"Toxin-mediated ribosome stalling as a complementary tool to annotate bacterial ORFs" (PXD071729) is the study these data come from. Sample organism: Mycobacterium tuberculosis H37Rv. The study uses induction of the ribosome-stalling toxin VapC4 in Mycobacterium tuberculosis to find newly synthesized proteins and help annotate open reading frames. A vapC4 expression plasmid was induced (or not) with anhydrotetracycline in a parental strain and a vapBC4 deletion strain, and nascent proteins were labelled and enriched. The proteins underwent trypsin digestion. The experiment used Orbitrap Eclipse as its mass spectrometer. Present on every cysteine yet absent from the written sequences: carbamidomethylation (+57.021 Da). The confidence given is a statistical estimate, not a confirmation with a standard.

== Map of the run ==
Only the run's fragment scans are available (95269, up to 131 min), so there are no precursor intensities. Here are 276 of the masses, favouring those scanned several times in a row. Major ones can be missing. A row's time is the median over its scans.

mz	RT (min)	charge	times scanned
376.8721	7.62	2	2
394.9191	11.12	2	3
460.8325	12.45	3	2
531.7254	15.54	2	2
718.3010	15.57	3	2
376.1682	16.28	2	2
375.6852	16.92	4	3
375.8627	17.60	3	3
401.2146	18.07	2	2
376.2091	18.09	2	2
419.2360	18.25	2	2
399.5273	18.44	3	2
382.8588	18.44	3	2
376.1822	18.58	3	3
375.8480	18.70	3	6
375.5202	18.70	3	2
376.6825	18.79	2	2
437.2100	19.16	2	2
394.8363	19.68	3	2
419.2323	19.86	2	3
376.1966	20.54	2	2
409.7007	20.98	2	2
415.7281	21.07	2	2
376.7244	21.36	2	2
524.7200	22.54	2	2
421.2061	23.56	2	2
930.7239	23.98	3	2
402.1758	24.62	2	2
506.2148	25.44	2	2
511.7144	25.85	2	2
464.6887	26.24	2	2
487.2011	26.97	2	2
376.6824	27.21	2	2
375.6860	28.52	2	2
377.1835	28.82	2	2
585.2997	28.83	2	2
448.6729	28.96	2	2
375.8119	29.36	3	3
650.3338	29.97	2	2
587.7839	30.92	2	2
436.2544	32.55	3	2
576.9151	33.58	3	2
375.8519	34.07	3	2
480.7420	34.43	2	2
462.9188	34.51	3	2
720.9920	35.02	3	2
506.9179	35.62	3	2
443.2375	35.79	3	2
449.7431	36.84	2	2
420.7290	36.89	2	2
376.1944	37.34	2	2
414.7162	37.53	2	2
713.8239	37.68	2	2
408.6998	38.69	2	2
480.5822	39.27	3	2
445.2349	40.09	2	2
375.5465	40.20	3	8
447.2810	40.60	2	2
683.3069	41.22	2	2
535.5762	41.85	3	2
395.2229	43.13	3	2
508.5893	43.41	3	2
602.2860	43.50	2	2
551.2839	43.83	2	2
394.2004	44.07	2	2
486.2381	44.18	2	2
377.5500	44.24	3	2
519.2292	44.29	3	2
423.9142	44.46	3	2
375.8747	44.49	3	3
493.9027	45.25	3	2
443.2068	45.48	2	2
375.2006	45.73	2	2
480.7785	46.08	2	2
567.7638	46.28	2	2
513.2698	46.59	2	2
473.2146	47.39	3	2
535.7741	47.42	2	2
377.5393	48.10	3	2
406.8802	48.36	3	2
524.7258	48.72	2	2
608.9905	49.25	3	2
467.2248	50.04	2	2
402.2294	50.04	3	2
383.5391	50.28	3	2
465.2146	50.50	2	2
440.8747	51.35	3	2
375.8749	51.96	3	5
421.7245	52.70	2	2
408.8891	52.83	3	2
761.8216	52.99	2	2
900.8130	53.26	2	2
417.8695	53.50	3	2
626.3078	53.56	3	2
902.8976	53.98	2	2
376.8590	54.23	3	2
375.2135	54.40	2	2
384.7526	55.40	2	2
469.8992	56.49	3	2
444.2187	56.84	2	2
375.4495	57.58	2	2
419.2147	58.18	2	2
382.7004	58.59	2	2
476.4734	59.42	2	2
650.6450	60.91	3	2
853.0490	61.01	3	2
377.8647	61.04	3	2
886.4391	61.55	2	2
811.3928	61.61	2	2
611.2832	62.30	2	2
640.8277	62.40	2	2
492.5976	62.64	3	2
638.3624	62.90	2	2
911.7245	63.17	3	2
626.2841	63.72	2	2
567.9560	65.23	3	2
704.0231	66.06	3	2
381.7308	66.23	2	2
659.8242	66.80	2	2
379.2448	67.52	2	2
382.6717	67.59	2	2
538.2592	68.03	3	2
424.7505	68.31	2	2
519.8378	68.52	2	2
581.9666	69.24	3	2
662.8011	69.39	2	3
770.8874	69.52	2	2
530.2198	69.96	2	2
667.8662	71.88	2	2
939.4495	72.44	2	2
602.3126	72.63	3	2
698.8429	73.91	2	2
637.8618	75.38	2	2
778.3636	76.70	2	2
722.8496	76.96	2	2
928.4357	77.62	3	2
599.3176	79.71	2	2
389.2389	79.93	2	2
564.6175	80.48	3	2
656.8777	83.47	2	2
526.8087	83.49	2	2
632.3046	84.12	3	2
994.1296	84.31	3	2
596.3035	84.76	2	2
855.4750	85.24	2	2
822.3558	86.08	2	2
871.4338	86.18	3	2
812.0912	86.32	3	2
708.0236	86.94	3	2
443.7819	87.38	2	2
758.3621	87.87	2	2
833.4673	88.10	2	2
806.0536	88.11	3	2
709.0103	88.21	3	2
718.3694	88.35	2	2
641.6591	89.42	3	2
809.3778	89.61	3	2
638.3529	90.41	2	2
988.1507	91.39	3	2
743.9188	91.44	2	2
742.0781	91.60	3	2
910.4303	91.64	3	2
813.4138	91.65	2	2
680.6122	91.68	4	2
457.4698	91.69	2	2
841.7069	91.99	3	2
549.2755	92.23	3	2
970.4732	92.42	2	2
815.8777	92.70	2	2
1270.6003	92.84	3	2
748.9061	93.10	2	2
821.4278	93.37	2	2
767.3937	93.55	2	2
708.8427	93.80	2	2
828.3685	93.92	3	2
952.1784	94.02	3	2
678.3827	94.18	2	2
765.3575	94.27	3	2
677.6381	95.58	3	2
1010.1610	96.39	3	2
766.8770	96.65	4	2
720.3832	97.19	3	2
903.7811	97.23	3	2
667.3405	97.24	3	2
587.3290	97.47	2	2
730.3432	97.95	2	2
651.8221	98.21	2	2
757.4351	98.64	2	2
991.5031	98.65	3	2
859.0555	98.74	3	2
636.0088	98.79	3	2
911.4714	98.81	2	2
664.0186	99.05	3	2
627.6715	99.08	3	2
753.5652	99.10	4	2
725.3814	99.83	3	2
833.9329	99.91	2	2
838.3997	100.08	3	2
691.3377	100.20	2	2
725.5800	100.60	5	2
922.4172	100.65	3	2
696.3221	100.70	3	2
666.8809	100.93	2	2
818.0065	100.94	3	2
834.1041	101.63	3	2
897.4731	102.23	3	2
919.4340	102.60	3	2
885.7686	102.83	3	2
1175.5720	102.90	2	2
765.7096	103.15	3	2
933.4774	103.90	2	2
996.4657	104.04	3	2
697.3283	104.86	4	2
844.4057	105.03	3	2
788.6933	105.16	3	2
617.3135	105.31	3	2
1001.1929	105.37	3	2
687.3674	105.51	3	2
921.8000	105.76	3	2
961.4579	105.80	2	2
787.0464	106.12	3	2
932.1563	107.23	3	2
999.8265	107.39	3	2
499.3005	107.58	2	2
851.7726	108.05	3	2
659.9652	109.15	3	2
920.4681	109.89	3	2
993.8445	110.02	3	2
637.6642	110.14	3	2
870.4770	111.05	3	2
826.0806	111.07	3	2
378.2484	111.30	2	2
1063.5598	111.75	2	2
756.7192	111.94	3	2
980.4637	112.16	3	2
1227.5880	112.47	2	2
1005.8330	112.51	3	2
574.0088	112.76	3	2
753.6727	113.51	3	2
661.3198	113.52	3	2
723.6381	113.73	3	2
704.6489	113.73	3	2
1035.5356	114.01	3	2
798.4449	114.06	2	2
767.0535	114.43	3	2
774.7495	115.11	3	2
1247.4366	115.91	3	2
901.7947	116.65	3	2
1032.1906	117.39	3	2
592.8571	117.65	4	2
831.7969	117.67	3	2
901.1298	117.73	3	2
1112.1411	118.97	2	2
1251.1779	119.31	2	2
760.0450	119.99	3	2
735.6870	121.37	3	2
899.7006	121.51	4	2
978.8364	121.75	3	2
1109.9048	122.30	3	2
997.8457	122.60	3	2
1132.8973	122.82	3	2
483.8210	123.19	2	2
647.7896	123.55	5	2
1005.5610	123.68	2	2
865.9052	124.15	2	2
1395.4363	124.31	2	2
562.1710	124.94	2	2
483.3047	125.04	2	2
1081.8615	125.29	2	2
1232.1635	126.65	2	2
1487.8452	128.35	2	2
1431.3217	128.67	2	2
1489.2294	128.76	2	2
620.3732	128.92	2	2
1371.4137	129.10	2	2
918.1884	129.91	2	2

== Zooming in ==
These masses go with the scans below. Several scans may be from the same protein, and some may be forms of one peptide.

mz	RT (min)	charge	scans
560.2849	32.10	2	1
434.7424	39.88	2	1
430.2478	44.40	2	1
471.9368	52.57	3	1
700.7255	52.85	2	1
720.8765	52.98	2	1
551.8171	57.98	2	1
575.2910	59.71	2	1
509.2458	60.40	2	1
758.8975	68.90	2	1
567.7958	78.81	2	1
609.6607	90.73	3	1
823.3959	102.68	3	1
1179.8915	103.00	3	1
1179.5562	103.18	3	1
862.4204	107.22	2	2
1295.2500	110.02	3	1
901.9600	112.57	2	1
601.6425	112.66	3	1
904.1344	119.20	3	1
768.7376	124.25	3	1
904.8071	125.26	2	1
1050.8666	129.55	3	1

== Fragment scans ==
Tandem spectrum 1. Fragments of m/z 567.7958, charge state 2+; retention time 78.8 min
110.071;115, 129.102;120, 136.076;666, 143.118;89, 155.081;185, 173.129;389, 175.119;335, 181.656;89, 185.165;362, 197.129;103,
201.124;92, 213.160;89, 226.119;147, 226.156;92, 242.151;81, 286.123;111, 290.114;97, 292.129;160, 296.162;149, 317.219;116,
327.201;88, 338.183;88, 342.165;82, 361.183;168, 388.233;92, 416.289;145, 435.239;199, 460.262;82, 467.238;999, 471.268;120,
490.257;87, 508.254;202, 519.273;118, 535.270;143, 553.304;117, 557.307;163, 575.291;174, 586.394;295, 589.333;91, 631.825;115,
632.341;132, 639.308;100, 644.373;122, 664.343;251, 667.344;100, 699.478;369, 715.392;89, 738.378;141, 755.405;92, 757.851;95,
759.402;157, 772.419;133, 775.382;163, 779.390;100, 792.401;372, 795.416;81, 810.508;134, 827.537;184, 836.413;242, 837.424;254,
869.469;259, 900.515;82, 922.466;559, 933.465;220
Interpretation: SLPGMLM[Oxidation]AAAR selected as M+1
P(correct): 65%
Competing matches: SLPGM[Oxidation]LMAAAR selected as M+1 (35%)
From: Dihydroxy-acid dehydratase (ilvD, P9WKJ5)
Peak identities (first sequence):
467.238 → y9 2+
173.129 → a2
175.119 → y1
869.469 → y9-CH4SO
837.424 → y8 M+1
836.413 → y8
933.465 → y9
435.239 → y9-CH4SO 2+
535.270 → y5
772.419 → y8-CH4SO
471.268 → y5-CH4SO
286.123 → internal PGM
779.390 → y7
388.233 → y4
201.124 → b2
715.392 → y7-CH4SO

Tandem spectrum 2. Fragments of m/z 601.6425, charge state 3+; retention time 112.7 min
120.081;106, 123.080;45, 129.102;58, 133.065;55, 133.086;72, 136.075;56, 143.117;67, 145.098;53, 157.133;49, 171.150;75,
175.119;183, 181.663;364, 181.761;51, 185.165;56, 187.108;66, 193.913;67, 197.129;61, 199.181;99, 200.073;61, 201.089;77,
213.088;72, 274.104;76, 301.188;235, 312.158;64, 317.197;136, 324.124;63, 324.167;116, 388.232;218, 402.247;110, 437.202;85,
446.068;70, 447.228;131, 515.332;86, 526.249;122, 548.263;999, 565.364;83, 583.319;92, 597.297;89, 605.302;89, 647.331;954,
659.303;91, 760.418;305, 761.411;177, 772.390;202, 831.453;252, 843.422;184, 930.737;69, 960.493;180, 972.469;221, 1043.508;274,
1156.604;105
Interpretation: FGIEPDLAEALVCAAAR
P(correct): 99%
From: Conserved protein (Rv3040c, O53287)
Peak identities:
548.263 → y5
647.331 → y6
760.418 → y7
1043.508 → b10
831.453 → y8
972.469 → b9
388.232 → y4
772.390 → b7
843.422 → b8
175.119 → y1
960.493 → y9
317.197 → y3
447.228 → b4
526.249 → internal PDLAE
324.167 → y6 2+
120.081 → imm. F
1156.604 → b11
659.303 → b6
201.089 → internal AE
213.088 → internal PD

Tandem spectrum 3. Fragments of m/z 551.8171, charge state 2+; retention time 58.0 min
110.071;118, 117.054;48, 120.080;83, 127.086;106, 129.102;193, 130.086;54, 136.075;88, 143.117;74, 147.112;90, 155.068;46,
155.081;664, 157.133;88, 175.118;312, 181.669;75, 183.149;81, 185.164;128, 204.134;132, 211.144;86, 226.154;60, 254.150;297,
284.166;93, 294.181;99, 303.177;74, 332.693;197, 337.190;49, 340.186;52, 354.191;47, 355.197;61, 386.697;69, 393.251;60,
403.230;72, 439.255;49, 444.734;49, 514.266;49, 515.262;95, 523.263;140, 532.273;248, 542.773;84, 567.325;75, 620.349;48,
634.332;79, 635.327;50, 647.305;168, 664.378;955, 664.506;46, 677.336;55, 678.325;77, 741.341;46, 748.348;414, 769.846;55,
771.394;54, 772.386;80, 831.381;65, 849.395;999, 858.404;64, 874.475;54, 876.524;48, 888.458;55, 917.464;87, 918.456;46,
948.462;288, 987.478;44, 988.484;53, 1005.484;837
Interpretation: EPLVPPPTPR
P(correct): 98%
From: Conserved protein (Rv3040c, O53287)
Peak identities:
664.378 → y6
175.118 → y1
332.693 → y6 2+
284.166 → y5 2+
567.325 → y5
340.186 → b3
439.255 → b4
876.524 → y8

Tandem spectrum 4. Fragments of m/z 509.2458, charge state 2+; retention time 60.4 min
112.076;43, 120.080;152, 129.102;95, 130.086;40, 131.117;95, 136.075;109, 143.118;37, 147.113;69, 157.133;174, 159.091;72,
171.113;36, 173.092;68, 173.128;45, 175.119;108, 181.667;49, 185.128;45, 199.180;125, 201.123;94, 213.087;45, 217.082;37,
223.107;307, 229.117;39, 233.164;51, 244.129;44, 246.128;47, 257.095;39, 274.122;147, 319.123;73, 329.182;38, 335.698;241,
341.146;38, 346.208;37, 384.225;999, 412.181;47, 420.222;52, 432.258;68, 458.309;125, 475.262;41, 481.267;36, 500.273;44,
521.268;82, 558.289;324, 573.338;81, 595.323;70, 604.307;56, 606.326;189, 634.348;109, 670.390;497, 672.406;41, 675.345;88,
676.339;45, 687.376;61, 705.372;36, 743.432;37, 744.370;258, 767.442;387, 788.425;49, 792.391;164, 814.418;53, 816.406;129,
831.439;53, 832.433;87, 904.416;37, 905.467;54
Interpretation: LCWPDQAK
P(correct): 99%
From: Possible conserved membrane protein (Rv0538, O06404)
Peak identities:
558.289 → y5
744.370 → y6
274.122 → b2
129.102 → y1-H2O
201.123 → y2-NH3
159.091 → imm. W
147.113 → y1
246.128 → a2
130.086 → y1-NH3
329.182 → y3-NH3
346.208 → y3

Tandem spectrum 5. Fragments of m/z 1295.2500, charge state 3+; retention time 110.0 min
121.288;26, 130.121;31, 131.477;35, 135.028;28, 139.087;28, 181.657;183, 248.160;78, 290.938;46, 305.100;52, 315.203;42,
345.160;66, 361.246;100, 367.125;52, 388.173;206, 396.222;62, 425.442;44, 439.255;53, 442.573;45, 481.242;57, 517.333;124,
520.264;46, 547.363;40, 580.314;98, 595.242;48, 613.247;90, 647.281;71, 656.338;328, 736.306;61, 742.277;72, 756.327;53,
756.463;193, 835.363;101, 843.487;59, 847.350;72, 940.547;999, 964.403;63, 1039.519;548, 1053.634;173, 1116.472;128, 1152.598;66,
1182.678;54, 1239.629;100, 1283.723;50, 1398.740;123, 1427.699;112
Interpretation: AICPGEGACGGMYTANTMASAAEALGMSLPGSAAPPATDR selected as M+1
P(correct): 60%
Competing matches: none of these (40%)
From: Dihydroxy-acid dehydratase (ilvD, P9WKJ5), if the peptide is right
Peak identities:
1039.519 → y11
656.338 → y6
1427.699 → y15
1239.629 → y13
345.160 → b3
1152.598 → y12
481.242 → internal PGSAAP
756.327 → b8
520.264 → y11 2+

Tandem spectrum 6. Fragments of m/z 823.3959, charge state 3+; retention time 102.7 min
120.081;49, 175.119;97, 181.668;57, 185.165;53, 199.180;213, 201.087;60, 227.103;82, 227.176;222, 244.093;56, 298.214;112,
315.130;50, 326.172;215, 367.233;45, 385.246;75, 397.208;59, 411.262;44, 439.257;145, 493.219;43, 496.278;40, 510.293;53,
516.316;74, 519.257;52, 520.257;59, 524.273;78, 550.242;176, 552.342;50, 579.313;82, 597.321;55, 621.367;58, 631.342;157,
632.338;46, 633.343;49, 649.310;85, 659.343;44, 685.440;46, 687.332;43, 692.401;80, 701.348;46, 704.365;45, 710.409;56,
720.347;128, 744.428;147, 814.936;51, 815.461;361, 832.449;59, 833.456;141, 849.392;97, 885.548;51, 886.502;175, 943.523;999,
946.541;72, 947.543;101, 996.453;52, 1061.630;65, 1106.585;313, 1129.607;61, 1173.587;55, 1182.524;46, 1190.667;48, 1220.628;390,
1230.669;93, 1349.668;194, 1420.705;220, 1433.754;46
Interpretation: LSDGSERDVTIIDAFEAVGACSR
P(correct): 90%
From: Dihydroxy-acid dehydratase (ilvD, P9WKJ5)
Peak identities:
550.242 → y5
720.347 → y7
175.119 → y1
849.392 → y8
649.310 → y6
1173.587 → b11
996.453 → y9
120.081 → imm. F
701.348 → b13 2+
1182.524 → y11
493.219 → y4
Probably mixed in: LLAENYGAAIDEVLR/2 at m/z 823.94, with b2 227.176, b3 298.214, y4 516.316, y5 631.342, b6 704.365, y6 744.428, y7 815.461, y8 886.502, y9 943.523, y10 1106.585, y11 1220.628, y12 1349.668, y13 1420.705

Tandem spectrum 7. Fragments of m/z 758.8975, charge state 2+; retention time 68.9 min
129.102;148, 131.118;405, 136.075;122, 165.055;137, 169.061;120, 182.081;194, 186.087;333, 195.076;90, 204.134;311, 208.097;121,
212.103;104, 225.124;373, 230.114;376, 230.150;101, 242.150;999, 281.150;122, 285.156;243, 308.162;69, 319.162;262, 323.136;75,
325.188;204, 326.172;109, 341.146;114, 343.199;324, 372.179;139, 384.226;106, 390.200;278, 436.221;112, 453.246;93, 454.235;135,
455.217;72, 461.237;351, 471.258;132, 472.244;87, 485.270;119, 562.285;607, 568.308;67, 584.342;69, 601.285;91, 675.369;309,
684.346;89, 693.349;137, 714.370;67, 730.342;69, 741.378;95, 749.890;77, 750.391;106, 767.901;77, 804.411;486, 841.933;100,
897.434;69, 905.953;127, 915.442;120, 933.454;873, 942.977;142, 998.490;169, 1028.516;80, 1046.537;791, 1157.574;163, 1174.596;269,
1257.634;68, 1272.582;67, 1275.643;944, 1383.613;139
Interpretation: LQTQLEEITAADGK
P(correct): 99%
From: Probable reductase (Rv1869c, P95146)
Peak identities:
242.150 → b2
1275.643 → y12
933.454 → y9
1046.537 → y10
562.285 → y6
804.411 → y8
230.114 → internal QT
225.124 → b2-NH3
461.237 → y5
343.199 → b3
204.134 → y2
675.369 → y7
390.200 → y4
1174.596 → y11
319.162 → y3
325.188 → b3-H2O
1157.574 → y11-NH3
129.102 → y1-H2O
372.179 → internal LEE
693.349 → y13-H2O 2+
454.235 → b4-NH3
471.258 → b4
915.442 → y9-H2O
326.172 → b3-NH3
750.391 → parent-NH3 2+
212.103 → internal QT-H2O
453.246 → b4-H2O
472.244 → internal TQLE
749.890 → parent-H2O 2+
584.342 → b5
1257.634 → y12-H2O

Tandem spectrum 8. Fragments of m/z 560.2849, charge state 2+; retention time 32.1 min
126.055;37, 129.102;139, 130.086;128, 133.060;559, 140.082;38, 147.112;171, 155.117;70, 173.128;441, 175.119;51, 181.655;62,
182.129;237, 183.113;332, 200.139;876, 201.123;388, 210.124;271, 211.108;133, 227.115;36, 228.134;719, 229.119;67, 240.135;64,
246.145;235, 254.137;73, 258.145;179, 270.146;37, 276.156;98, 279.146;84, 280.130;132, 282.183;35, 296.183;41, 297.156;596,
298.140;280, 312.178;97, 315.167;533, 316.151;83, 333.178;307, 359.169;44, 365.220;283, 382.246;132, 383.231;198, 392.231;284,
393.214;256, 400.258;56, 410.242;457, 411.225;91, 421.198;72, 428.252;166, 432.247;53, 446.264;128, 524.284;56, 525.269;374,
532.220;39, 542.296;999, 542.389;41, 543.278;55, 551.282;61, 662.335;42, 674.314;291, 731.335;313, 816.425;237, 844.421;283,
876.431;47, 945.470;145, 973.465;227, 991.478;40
Interpretation: SRDVTDGLEK
P(correct): 99%
From: Dihydroxy-acid dehydratase (ilvD, P9WKJ5)
Peak identities:
731.335 → b7
674.314 → b6
844.421 → b8
816.425 → a8
973.465 → b9
258.145 → y2-H2O
147.112 → y1
428.252 → y4-H2O
945.470 → a9
129.102 → y1-H2O
446.264 → y4
130.086 → y1-NH3
276.156 → y2
551.282 → parent-H2O 2+
543.278 → y5-H2O
876.431 → y8
359.169 → b3
662.335 → y6
227.115 → b2-NH3

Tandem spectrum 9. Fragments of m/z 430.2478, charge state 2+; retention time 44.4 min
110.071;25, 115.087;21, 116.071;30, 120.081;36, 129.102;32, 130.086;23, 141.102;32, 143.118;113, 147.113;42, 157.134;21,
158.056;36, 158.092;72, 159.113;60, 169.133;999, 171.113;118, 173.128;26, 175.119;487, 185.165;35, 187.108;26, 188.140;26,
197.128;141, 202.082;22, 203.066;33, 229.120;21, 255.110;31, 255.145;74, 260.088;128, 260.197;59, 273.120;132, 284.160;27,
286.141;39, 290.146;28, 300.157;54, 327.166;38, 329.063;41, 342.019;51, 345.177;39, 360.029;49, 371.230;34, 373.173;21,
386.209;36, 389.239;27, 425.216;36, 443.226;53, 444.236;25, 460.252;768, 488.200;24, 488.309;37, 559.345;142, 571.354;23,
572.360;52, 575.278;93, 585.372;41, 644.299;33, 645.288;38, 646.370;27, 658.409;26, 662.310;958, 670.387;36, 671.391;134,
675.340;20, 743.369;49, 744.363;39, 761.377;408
Interpretation: GGSVAVEIK
P(correct): 90%
From: Endonuclease NucS (nucS, P9WIY5)
Peak identities:
559.345 → y5
260.197 → y2
147.113 → y1
488.309 → y4
371.230 → y3-H2O
129.102 → y1-H2O
389.239 → y3
658.409 → y6
130.086 → y1-NH3
202.082 → b3

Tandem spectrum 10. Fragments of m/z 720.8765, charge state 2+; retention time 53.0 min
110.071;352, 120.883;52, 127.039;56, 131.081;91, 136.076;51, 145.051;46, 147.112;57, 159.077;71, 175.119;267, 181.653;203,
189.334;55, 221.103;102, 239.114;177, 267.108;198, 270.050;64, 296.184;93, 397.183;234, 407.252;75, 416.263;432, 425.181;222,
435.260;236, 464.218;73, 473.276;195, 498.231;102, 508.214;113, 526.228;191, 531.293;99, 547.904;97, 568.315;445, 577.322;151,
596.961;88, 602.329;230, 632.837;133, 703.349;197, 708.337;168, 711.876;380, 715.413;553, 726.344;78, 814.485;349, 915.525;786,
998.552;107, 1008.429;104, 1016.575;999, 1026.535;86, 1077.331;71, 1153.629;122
Interpretation: SAEHTTVLADQLR
P(correct): 99%
From: Possible conserved membrane protein (Rv0538, O06404)
Peak identities:
1016.575 → y9
915.525 → y8
715.413 → y6
568.315 → y10-H2O 2+
416.263 → y3
711.876 → parent-H2O 2+
110.071 → imm. H
814.485 → y7
175.119 → y1
397.183 → a4
602.329 → y5
425.181 → b4
267.108 → internal EH
526.228 → b5
239.114 → internal HT
708.337 → b7-H2O
577.322 → y10 2+
632.837 → y11-H2O 2+
1153.629 → y10
508.214 → b5-H2O
498.231 → a5
221.103 → internal HT-H2O
531.293 → y4
131.081 → a2
726.344 → b7
159.077 → b2

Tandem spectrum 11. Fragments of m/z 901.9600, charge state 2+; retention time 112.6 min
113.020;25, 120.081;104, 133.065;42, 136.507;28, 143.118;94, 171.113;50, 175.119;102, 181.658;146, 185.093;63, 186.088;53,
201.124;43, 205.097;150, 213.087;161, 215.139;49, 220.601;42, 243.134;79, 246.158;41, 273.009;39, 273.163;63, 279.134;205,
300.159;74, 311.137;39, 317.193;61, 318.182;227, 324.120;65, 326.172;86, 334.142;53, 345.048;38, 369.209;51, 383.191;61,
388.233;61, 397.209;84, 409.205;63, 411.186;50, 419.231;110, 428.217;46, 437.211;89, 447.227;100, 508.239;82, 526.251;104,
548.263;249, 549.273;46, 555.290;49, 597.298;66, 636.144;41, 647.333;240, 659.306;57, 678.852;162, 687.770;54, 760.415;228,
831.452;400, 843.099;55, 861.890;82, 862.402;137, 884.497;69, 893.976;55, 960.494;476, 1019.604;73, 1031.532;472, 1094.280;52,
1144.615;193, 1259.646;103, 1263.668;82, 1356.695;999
The same neutral mass as scan 2, in a different charge state and at about the same time. The peaks in common include that scan's y1, y3, y4, y5, y6, y7, y8 and y9.
Interpretation: FGIEPDLAEALVCAAAR
P(correct): 99%
From: Conserved protein (Rv3040c, O53287)
Peak identities:
1356.695 → y13
960.494 → y9
1031.532 → y10
831.452 → y8
548.263 → y5
647.333 → y6
760.415 → y7
318.182 → b3
1144.615 → y11
678.852 → y13 2+
213.087 → internal PD
205.097 → b2
419.231 → a4
120.081 → imm. F
526.251 → internal PDLAE
1259.646 → y12
175.119 → y1
447.227 → b4
143.118 → internal GI-CO
326.172 → internal PDL
397.209 → internal GIEP
243.134 → internal IE
185.093 → internal PD-CO
317.193 → y3
388.233 → y4
659.306 → b6
171.113 → internal GI
215.139 → internal IE-CO
246.158 → y2

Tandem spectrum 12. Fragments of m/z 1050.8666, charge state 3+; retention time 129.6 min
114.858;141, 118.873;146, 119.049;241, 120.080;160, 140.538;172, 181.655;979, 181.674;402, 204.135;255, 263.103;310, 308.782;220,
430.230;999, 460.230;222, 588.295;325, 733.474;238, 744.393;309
Interpretation: DFVAATGANLVTVDAAETFLEALSGVSAPEGK
P(correct): 60%
Competing matches: none of these (40%)
From: GMP synthase [glutamine-hydrolyzing] (guaA, P9WMS7), if the peptide is right
Peak identities:
430.230 → y4
588.295 → y6
263.103 → b2
744.393 → y8
204.135 → y2
120.080 → imm. F

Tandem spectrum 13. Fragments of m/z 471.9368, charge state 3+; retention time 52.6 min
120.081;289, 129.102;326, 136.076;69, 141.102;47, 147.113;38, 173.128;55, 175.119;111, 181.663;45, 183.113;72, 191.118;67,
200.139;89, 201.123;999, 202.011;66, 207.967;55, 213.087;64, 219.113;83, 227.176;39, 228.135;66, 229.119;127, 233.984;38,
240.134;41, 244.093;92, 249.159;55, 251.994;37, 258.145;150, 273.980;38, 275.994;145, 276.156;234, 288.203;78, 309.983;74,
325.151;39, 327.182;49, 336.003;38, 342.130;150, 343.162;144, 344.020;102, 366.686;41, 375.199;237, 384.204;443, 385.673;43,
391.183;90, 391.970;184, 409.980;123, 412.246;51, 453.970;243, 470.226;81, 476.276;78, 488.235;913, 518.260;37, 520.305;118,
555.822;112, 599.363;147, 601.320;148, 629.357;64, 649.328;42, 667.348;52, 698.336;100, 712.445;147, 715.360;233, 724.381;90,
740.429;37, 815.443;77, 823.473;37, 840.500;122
Interpretation: GVFAAQQIKPQAR
P(correct): 99%
From: Endonuclease NucS (nucS, P9WIY5)
Peak identities:
129.102 → a2
120.081 → imm. F
375.199 → b4
712.445 → y6
599.363 → y5
840.500 → y7
520.305 → y9 2+
555.822 → y10 2+
175.119 → y1
476.276 → y8-NH3 2+
815.443 → b8
629.357 → y11 2+
412.246 → y7-NH3 2+
823.473 → y7-NH3
Probably mixed in: DLNIPDEK/2 at m/z 472.24, with y1 147.113, b2 229.119, y2 276.156, b3 343.162, y3 391.183, y4 488.235, y5 601.320, y6 715.360

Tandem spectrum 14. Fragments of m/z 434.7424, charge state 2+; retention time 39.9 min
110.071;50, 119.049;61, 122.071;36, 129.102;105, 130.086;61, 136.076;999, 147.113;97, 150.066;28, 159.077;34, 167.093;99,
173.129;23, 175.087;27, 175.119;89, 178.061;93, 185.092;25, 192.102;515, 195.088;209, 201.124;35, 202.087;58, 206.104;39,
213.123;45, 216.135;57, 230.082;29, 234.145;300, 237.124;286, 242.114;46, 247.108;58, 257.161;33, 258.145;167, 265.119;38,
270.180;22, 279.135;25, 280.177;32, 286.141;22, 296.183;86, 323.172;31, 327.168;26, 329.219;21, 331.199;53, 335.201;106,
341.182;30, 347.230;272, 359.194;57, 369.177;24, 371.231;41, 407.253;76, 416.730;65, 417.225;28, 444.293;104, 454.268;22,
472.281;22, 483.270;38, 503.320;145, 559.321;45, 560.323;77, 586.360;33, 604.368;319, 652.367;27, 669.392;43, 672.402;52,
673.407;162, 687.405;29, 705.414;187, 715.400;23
Interpretation: YTTGVLSK
P(correct): 99%
From: Dihydroxy-acid dehydratase (ilvD, P9WKJ5)
Peak identities:
136.076 → imm. Y
604.368 → y6
234.145 → y2
237.124 → a2
347.230 → y3
705.414 → y7
258.145 → internal TGV
503.320 → y5
129.102 → y1-H2O
147.113 → y1
130.086 → y1-NH3
247.108 → b2-H2O
359.194 → internal TTGV
216.135 → y2-H2O
371.231 → internal TGVL
265.119 → b2
201.124 → internal LS
159.077 → internal TG
586.360 → y6-H2O
687.405 → y7-H2O
173.129 → internal LS-CO
270.180 → internal GVL
329.219 → y3-H2O

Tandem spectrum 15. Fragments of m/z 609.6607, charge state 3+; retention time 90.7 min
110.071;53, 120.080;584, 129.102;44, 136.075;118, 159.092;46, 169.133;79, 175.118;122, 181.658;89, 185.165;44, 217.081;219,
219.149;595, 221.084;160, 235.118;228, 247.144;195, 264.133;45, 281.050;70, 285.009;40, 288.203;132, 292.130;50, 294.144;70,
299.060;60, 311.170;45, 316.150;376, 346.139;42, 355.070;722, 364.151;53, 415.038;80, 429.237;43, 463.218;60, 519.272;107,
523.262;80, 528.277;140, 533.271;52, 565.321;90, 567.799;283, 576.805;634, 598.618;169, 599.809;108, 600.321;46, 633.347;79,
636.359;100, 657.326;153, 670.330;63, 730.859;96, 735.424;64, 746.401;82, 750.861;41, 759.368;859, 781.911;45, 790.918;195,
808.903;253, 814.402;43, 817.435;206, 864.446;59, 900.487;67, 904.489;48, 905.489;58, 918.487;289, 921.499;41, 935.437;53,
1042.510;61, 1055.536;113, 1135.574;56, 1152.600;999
Interpretation: VFSEVIPHTASIEEIR
P(correct): 99%
From: GMP synthase [glutamine-hydrolyzing] (guaA, P9WMS7)
Peak identities:
1152.600 → y10
576.805 → y10 2+
219.149 → a2
120.080 → imm. F
316.150 → internal SEV
918.487 → y8
567.799 → y10-H2O 2+
235.118 → internal PH
217.081 → internal SE
817.435 → y7
790.918 → y14 2+
247.144 → b2
528.277 → y9 2+
288.203 → y2
175.118 → y1
1055.536 → y9
519.272 → y9-H2O 2+
746.401 → y6
633.347 → y11 2+
900.487 → y8-H2O
463.218 → b4
864.446 → y15 2+
1135.574 → y10-NH3
364.151 → internal FSE
110.071 → imm. H
781.911 → y14-H2O 2+
429.237 → internal SEVI
346.139 → internal FSE-H2O

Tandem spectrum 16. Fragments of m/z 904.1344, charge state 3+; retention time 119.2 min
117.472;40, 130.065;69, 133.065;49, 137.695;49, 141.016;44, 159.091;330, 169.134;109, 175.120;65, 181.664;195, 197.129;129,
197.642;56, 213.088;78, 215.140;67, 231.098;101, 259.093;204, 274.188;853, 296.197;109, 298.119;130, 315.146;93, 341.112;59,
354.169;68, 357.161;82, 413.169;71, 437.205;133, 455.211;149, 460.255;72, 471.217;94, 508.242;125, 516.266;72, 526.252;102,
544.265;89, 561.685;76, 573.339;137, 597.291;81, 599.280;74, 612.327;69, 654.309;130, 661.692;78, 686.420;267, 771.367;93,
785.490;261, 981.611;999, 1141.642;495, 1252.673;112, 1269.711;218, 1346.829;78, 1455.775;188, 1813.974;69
Interpretation: EELTAAGLDNQIWQCPVVLLADVR
P(correct): 99%
From: GMP synthase [glutamine-hydrolyzing] (guaA, P9WMS7)
Peak identities:
981.611 → y9
274.188 → y2
1141.642 → y10
159.091 → imm. W
686.420 → y6
785.490 → y7
1269.711 → y11
259.093 → b2
1455.775 → y12
455.211 → b4-H2O
573.339 → y5
654.309 → b7-H2O
197.129 → internal PV
1252.673 → y11-NH3
296.197 → internal PVV
169.134 → internal PV-CO
526.252 → b5-H2O
231.098 → a2
315.146 → internal WQ
544.265 → b5
357.161 → internal CPV
597.291 → b6-H2O
516.266 → a5
460.255 → y4
354.169 → b3-H2O
215.140 → internal LT
175.120 → y1

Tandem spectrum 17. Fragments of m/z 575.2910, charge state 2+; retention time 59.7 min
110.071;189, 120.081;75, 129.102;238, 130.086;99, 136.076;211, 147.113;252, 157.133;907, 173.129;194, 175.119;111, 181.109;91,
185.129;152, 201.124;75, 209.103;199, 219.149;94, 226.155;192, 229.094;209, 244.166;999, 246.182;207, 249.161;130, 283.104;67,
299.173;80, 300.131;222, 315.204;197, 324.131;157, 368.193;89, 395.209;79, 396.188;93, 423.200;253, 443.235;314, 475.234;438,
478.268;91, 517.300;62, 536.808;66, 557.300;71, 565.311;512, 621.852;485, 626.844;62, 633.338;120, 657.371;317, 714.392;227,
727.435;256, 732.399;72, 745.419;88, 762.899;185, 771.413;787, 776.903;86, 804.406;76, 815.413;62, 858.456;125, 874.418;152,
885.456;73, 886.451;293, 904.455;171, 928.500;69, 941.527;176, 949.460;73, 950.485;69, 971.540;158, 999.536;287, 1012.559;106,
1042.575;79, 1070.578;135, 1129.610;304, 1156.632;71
Interpretation: SLPGM[Oxidation]LM[Oxidation]AAAR
P(correct): 60%
Competing matches: none of these (40%)
From: Dihydroxy-acid dehydratase (ilvD, P9WKJ5), if the peptide is right
Peak identities:
475.234 → y9 2+
443.235 → y9-CH4SO 2+
173.129 → a2
175.119 → y1
201.124 → b2
949.460 → y9
885.456 → y9-CH4SO
Probably mixed in: HADVPIVGDVK/2 at m/z 575.32, with y1 147.113, b2 209.103, y2 246.182, b3 324.131, b4 423.200, y5 517.300, b6 633.338, y7 727.435, b7 732.399, b9 904.455, y9 941.527

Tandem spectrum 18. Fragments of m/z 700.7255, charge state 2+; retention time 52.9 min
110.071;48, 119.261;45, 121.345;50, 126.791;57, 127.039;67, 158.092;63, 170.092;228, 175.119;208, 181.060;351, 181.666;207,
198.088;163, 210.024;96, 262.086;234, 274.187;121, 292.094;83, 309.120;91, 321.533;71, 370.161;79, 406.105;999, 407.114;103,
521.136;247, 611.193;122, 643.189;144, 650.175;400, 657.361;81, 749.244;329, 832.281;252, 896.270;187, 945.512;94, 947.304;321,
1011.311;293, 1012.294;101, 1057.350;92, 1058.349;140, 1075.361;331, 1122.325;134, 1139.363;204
Interpretation: none found

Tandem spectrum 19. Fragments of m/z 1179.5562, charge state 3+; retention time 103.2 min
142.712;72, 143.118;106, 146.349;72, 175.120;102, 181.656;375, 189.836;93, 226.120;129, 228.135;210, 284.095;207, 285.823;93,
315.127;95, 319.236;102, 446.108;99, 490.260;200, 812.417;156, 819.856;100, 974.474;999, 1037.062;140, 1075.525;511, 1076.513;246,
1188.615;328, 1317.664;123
Interpretation: AVGMDDEDFAKPQIGVASSWNEITPCNLSLDR selected as M+1
P(correct): 60%
Competing matches: none of these (40%)
From: Dihydroxy-acid dehydratase (ilvD, P9WKJ5), if the peptide is right
Peak identities:
974.474 → y8
1075.525 → y9
1188.615 → y10
228.135 → b3
490.260 → y4
226.120 → internal PQ
1317.664 → y11
143.118 → a2
175.120 → y1

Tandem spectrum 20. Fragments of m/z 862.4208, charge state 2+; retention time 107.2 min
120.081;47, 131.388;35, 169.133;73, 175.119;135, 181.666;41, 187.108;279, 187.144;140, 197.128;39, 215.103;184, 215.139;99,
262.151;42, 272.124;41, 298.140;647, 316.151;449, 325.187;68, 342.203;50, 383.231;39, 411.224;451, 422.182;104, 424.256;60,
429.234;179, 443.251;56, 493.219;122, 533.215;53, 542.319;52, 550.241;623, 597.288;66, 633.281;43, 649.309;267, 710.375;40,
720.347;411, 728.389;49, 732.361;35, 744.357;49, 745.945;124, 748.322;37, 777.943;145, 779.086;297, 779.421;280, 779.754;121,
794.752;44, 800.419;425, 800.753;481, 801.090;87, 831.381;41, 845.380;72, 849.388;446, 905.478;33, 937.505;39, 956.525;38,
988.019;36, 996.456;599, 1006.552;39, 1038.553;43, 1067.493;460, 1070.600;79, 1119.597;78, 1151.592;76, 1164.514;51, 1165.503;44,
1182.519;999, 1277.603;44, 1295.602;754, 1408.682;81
Against scan 6, this peptide measures about 744.34 Da lighter. The peaks in common include that scan's y1, y4, y5, y6, y7, y8, y9 and y11.
Interpretation: DVTIIDAFEAVGACSR
P(correct): 99%
From: Dihydroxy-acid dehydratase (ilvD, P9WKJ5)
Peak identities:
1182.519 → y11
1295.602 → y12
298.140 → b3-H2O
550.241 → y5
996.456 → y9
1067.493 → y10
411.224 → b4-H2O
316.151 → b3
849.388 → y8
720.347 → y7
187.108 → a2
649.309 → y6
215.103 → b2
429.234 → b4
187.144 → internal TI-CO
175.119 → y1
493.219 → y4
422.182 → y3
215.139 → internal TI
1408.682 → y13
443.251 → internal TIID
533.215 → y5-NH3
542.319 → b5
1164.514 → y11-H2O
342.203 → internal IID
728.389 → b7
120.081 → imm. F
1277.603 → y12-H2O
1165.503 → y11-NH3
262.151 → y2
831.381 → y8-H2O
710.375 → b7-H2O
197.128 → internal TI-H2O

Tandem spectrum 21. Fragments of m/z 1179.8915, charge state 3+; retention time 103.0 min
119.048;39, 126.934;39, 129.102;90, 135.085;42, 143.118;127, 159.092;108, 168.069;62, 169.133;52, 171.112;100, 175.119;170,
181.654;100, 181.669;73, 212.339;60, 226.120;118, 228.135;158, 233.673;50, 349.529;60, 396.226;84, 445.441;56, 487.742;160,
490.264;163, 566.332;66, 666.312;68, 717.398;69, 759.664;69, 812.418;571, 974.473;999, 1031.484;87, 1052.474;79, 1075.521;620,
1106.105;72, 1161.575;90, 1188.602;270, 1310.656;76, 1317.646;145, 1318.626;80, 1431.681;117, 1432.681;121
Interpretation: AVGMDDEDFAKPQIGVASSWNEITPCNLSLDR selected as M+2
P(correct): 85%
Competing matches: none of these (15%)
From: Dihydroxy-acid dehydratase (ilvD, P9WKJ5)
Peak identities:
974.473 → y8
1075.521 → y9
1188.602 → y10
175.119 → y1
490.264 → y4
487.742 → y8 2+
228.135 → b3
1317.646 → y11
143.118 → a2
1432.681 → y12 M+1
226.120 → internal PQ
1431.681 → y12
159.092 → imm. W
171.112 → b2
396.226 → internal PQIG
717.398 → y6
566.332 → internal PQIGVA

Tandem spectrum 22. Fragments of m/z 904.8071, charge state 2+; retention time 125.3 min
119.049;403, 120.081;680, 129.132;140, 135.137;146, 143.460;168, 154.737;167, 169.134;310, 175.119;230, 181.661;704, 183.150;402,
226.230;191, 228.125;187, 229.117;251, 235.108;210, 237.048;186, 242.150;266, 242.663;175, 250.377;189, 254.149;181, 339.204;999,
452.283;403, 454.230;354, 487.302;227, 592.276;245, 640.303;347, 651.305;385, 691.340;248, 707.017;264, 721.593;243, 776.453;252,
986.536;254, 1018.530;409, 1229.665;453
Interpretation: not identified

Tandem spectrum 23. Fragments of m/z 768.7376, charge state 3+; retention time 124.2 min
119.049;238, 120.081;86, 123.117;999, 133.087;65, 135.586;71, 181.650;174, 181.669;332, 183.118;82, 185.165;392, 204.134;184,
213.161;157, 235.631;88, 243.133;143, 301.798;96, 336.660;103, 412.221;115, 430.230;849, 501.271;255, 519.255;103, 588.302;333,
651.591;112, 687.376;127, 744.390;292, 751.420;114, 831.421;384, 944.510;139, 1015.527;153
Interpretation: LVTVDAAETFLEALSGVSAPEGK
P(correct): 90%
From: GMP synthase [glutamine-hydrolyzing] (guaA, P9WMS7)
Peak identities:
430.230 → y4
185.165 → a2
831.421 → y9
588.302 → y6
744.390 → y8
501.271 → y5
204.134 → y2
213.161 → b2
243.133 → internal LE
944.510 → y10
687.376 → y7
412.221 → y4-H2O
120.081 → imm. F

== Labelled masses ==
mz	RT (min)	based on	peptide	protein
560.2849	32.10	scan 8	SRDVTDGLEK	ilvD
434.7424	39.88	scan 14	YTTGVLSK	ilvD
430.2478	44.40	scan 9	GGSVAVEIK	nucS
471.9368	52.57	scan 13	GVFAAQQIKPQAR	nucS
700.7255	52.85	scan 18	unassigned	-
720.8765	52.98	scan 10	SAEHTTVLADQLR	Possible conserved membrane protein (O06404)
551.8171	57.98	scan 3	EPLVPPPTPR	Conserved protein (O53287)
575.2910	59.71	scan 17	SLPGM[Oxidation]LM[Oxidation]AAAR (uncertain)	ilvD, if the peptide is right
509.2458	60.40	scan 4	LCWPDQAK	Possible conserved membrane protein (O06404)
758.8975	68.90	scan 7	LQTQLEEITAADGK	Probable reductase (P95146)
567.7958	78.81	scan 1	SLPGMLM[Oxidation]AAAR selected as M+1 (site uncertain)	ilvD
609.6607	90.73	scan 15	VFSEVIPHTASIEEIR	guaA
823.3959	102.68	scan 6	LSDGSERDVTIIDAFEAVGACSR	ilvD
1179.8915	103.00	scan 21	AVGMDDEDFAKPQIGVASSWNEITPCNLSLDR selected as M+2	ilvD
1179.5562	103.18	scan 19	AVGMDDEDFAKPQIGVASSWNEITPCNLSLDR selected as M+1 (uncertain)	ilvD, if the peptide is right
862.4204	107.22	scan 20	DVTIIDAFEAVGACSR	ilvD
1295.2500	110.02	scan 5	AICPGEGACGGMYTANTMASAAEALGMSLPGSAAPPATDR selected as M+1 (uncertain)	ilvD, if the peptide is right
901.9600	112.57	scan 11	FGIEPDLAEALVCAAAR	Conserved protein (O53287)
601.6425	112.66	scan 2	FGIEPDLAEALVCAAAR	Conserved protein (O53287)
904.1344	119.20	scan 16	EELTAAGLDNQIWQCPVVLLADVR	guaA
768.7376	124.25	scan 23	LVTVDAAETFLEALSGVSAPEGK	guaA
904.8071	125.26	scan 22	unassigned	-
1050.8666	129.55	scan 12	DFVAATGANLVTVDAAETFLEALSGVSAPEGK (uncertain)	guaA, if the peptide is right

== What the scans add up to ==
- Scans 1, 6, 8, 14, 20 and 21: 6 peptides of Dihydroxy-acid dehydratase (ilvD, P9WKJ5). These scans cover residues 21-30, 39-70, 140-150, 170-192 and 553-560 of its 575 residues. Scans 5, 17 and 19 may belong here too.
- Scans 2, 3 and 11: 2 peptides of Conserved protein (Rv3040c, O53287). These scans cover residues 6-15 and 86-102 of its 288 residues.
- Scans 4 and 10: 2 peptides of Possible conserved membrane protein (Rv0538, O06404). These scans cover residues 66-73 and 171-183 of its 548 residues.
- Scans 9 and 13: 2 peptides of Endonuclease NucS (nucS, P9WIY5). These scans cover residues 148-156 and 185-197 of its 226 residues.
- Scans 15, 16 and 23: 3 peptides of GMP synthase [glutamine-hydrolyzing] (guaA, P9WMS7). These scans cover residues 39-54, 283-305 and 432-455 of its 525 residues. Scan 12 may belong here too.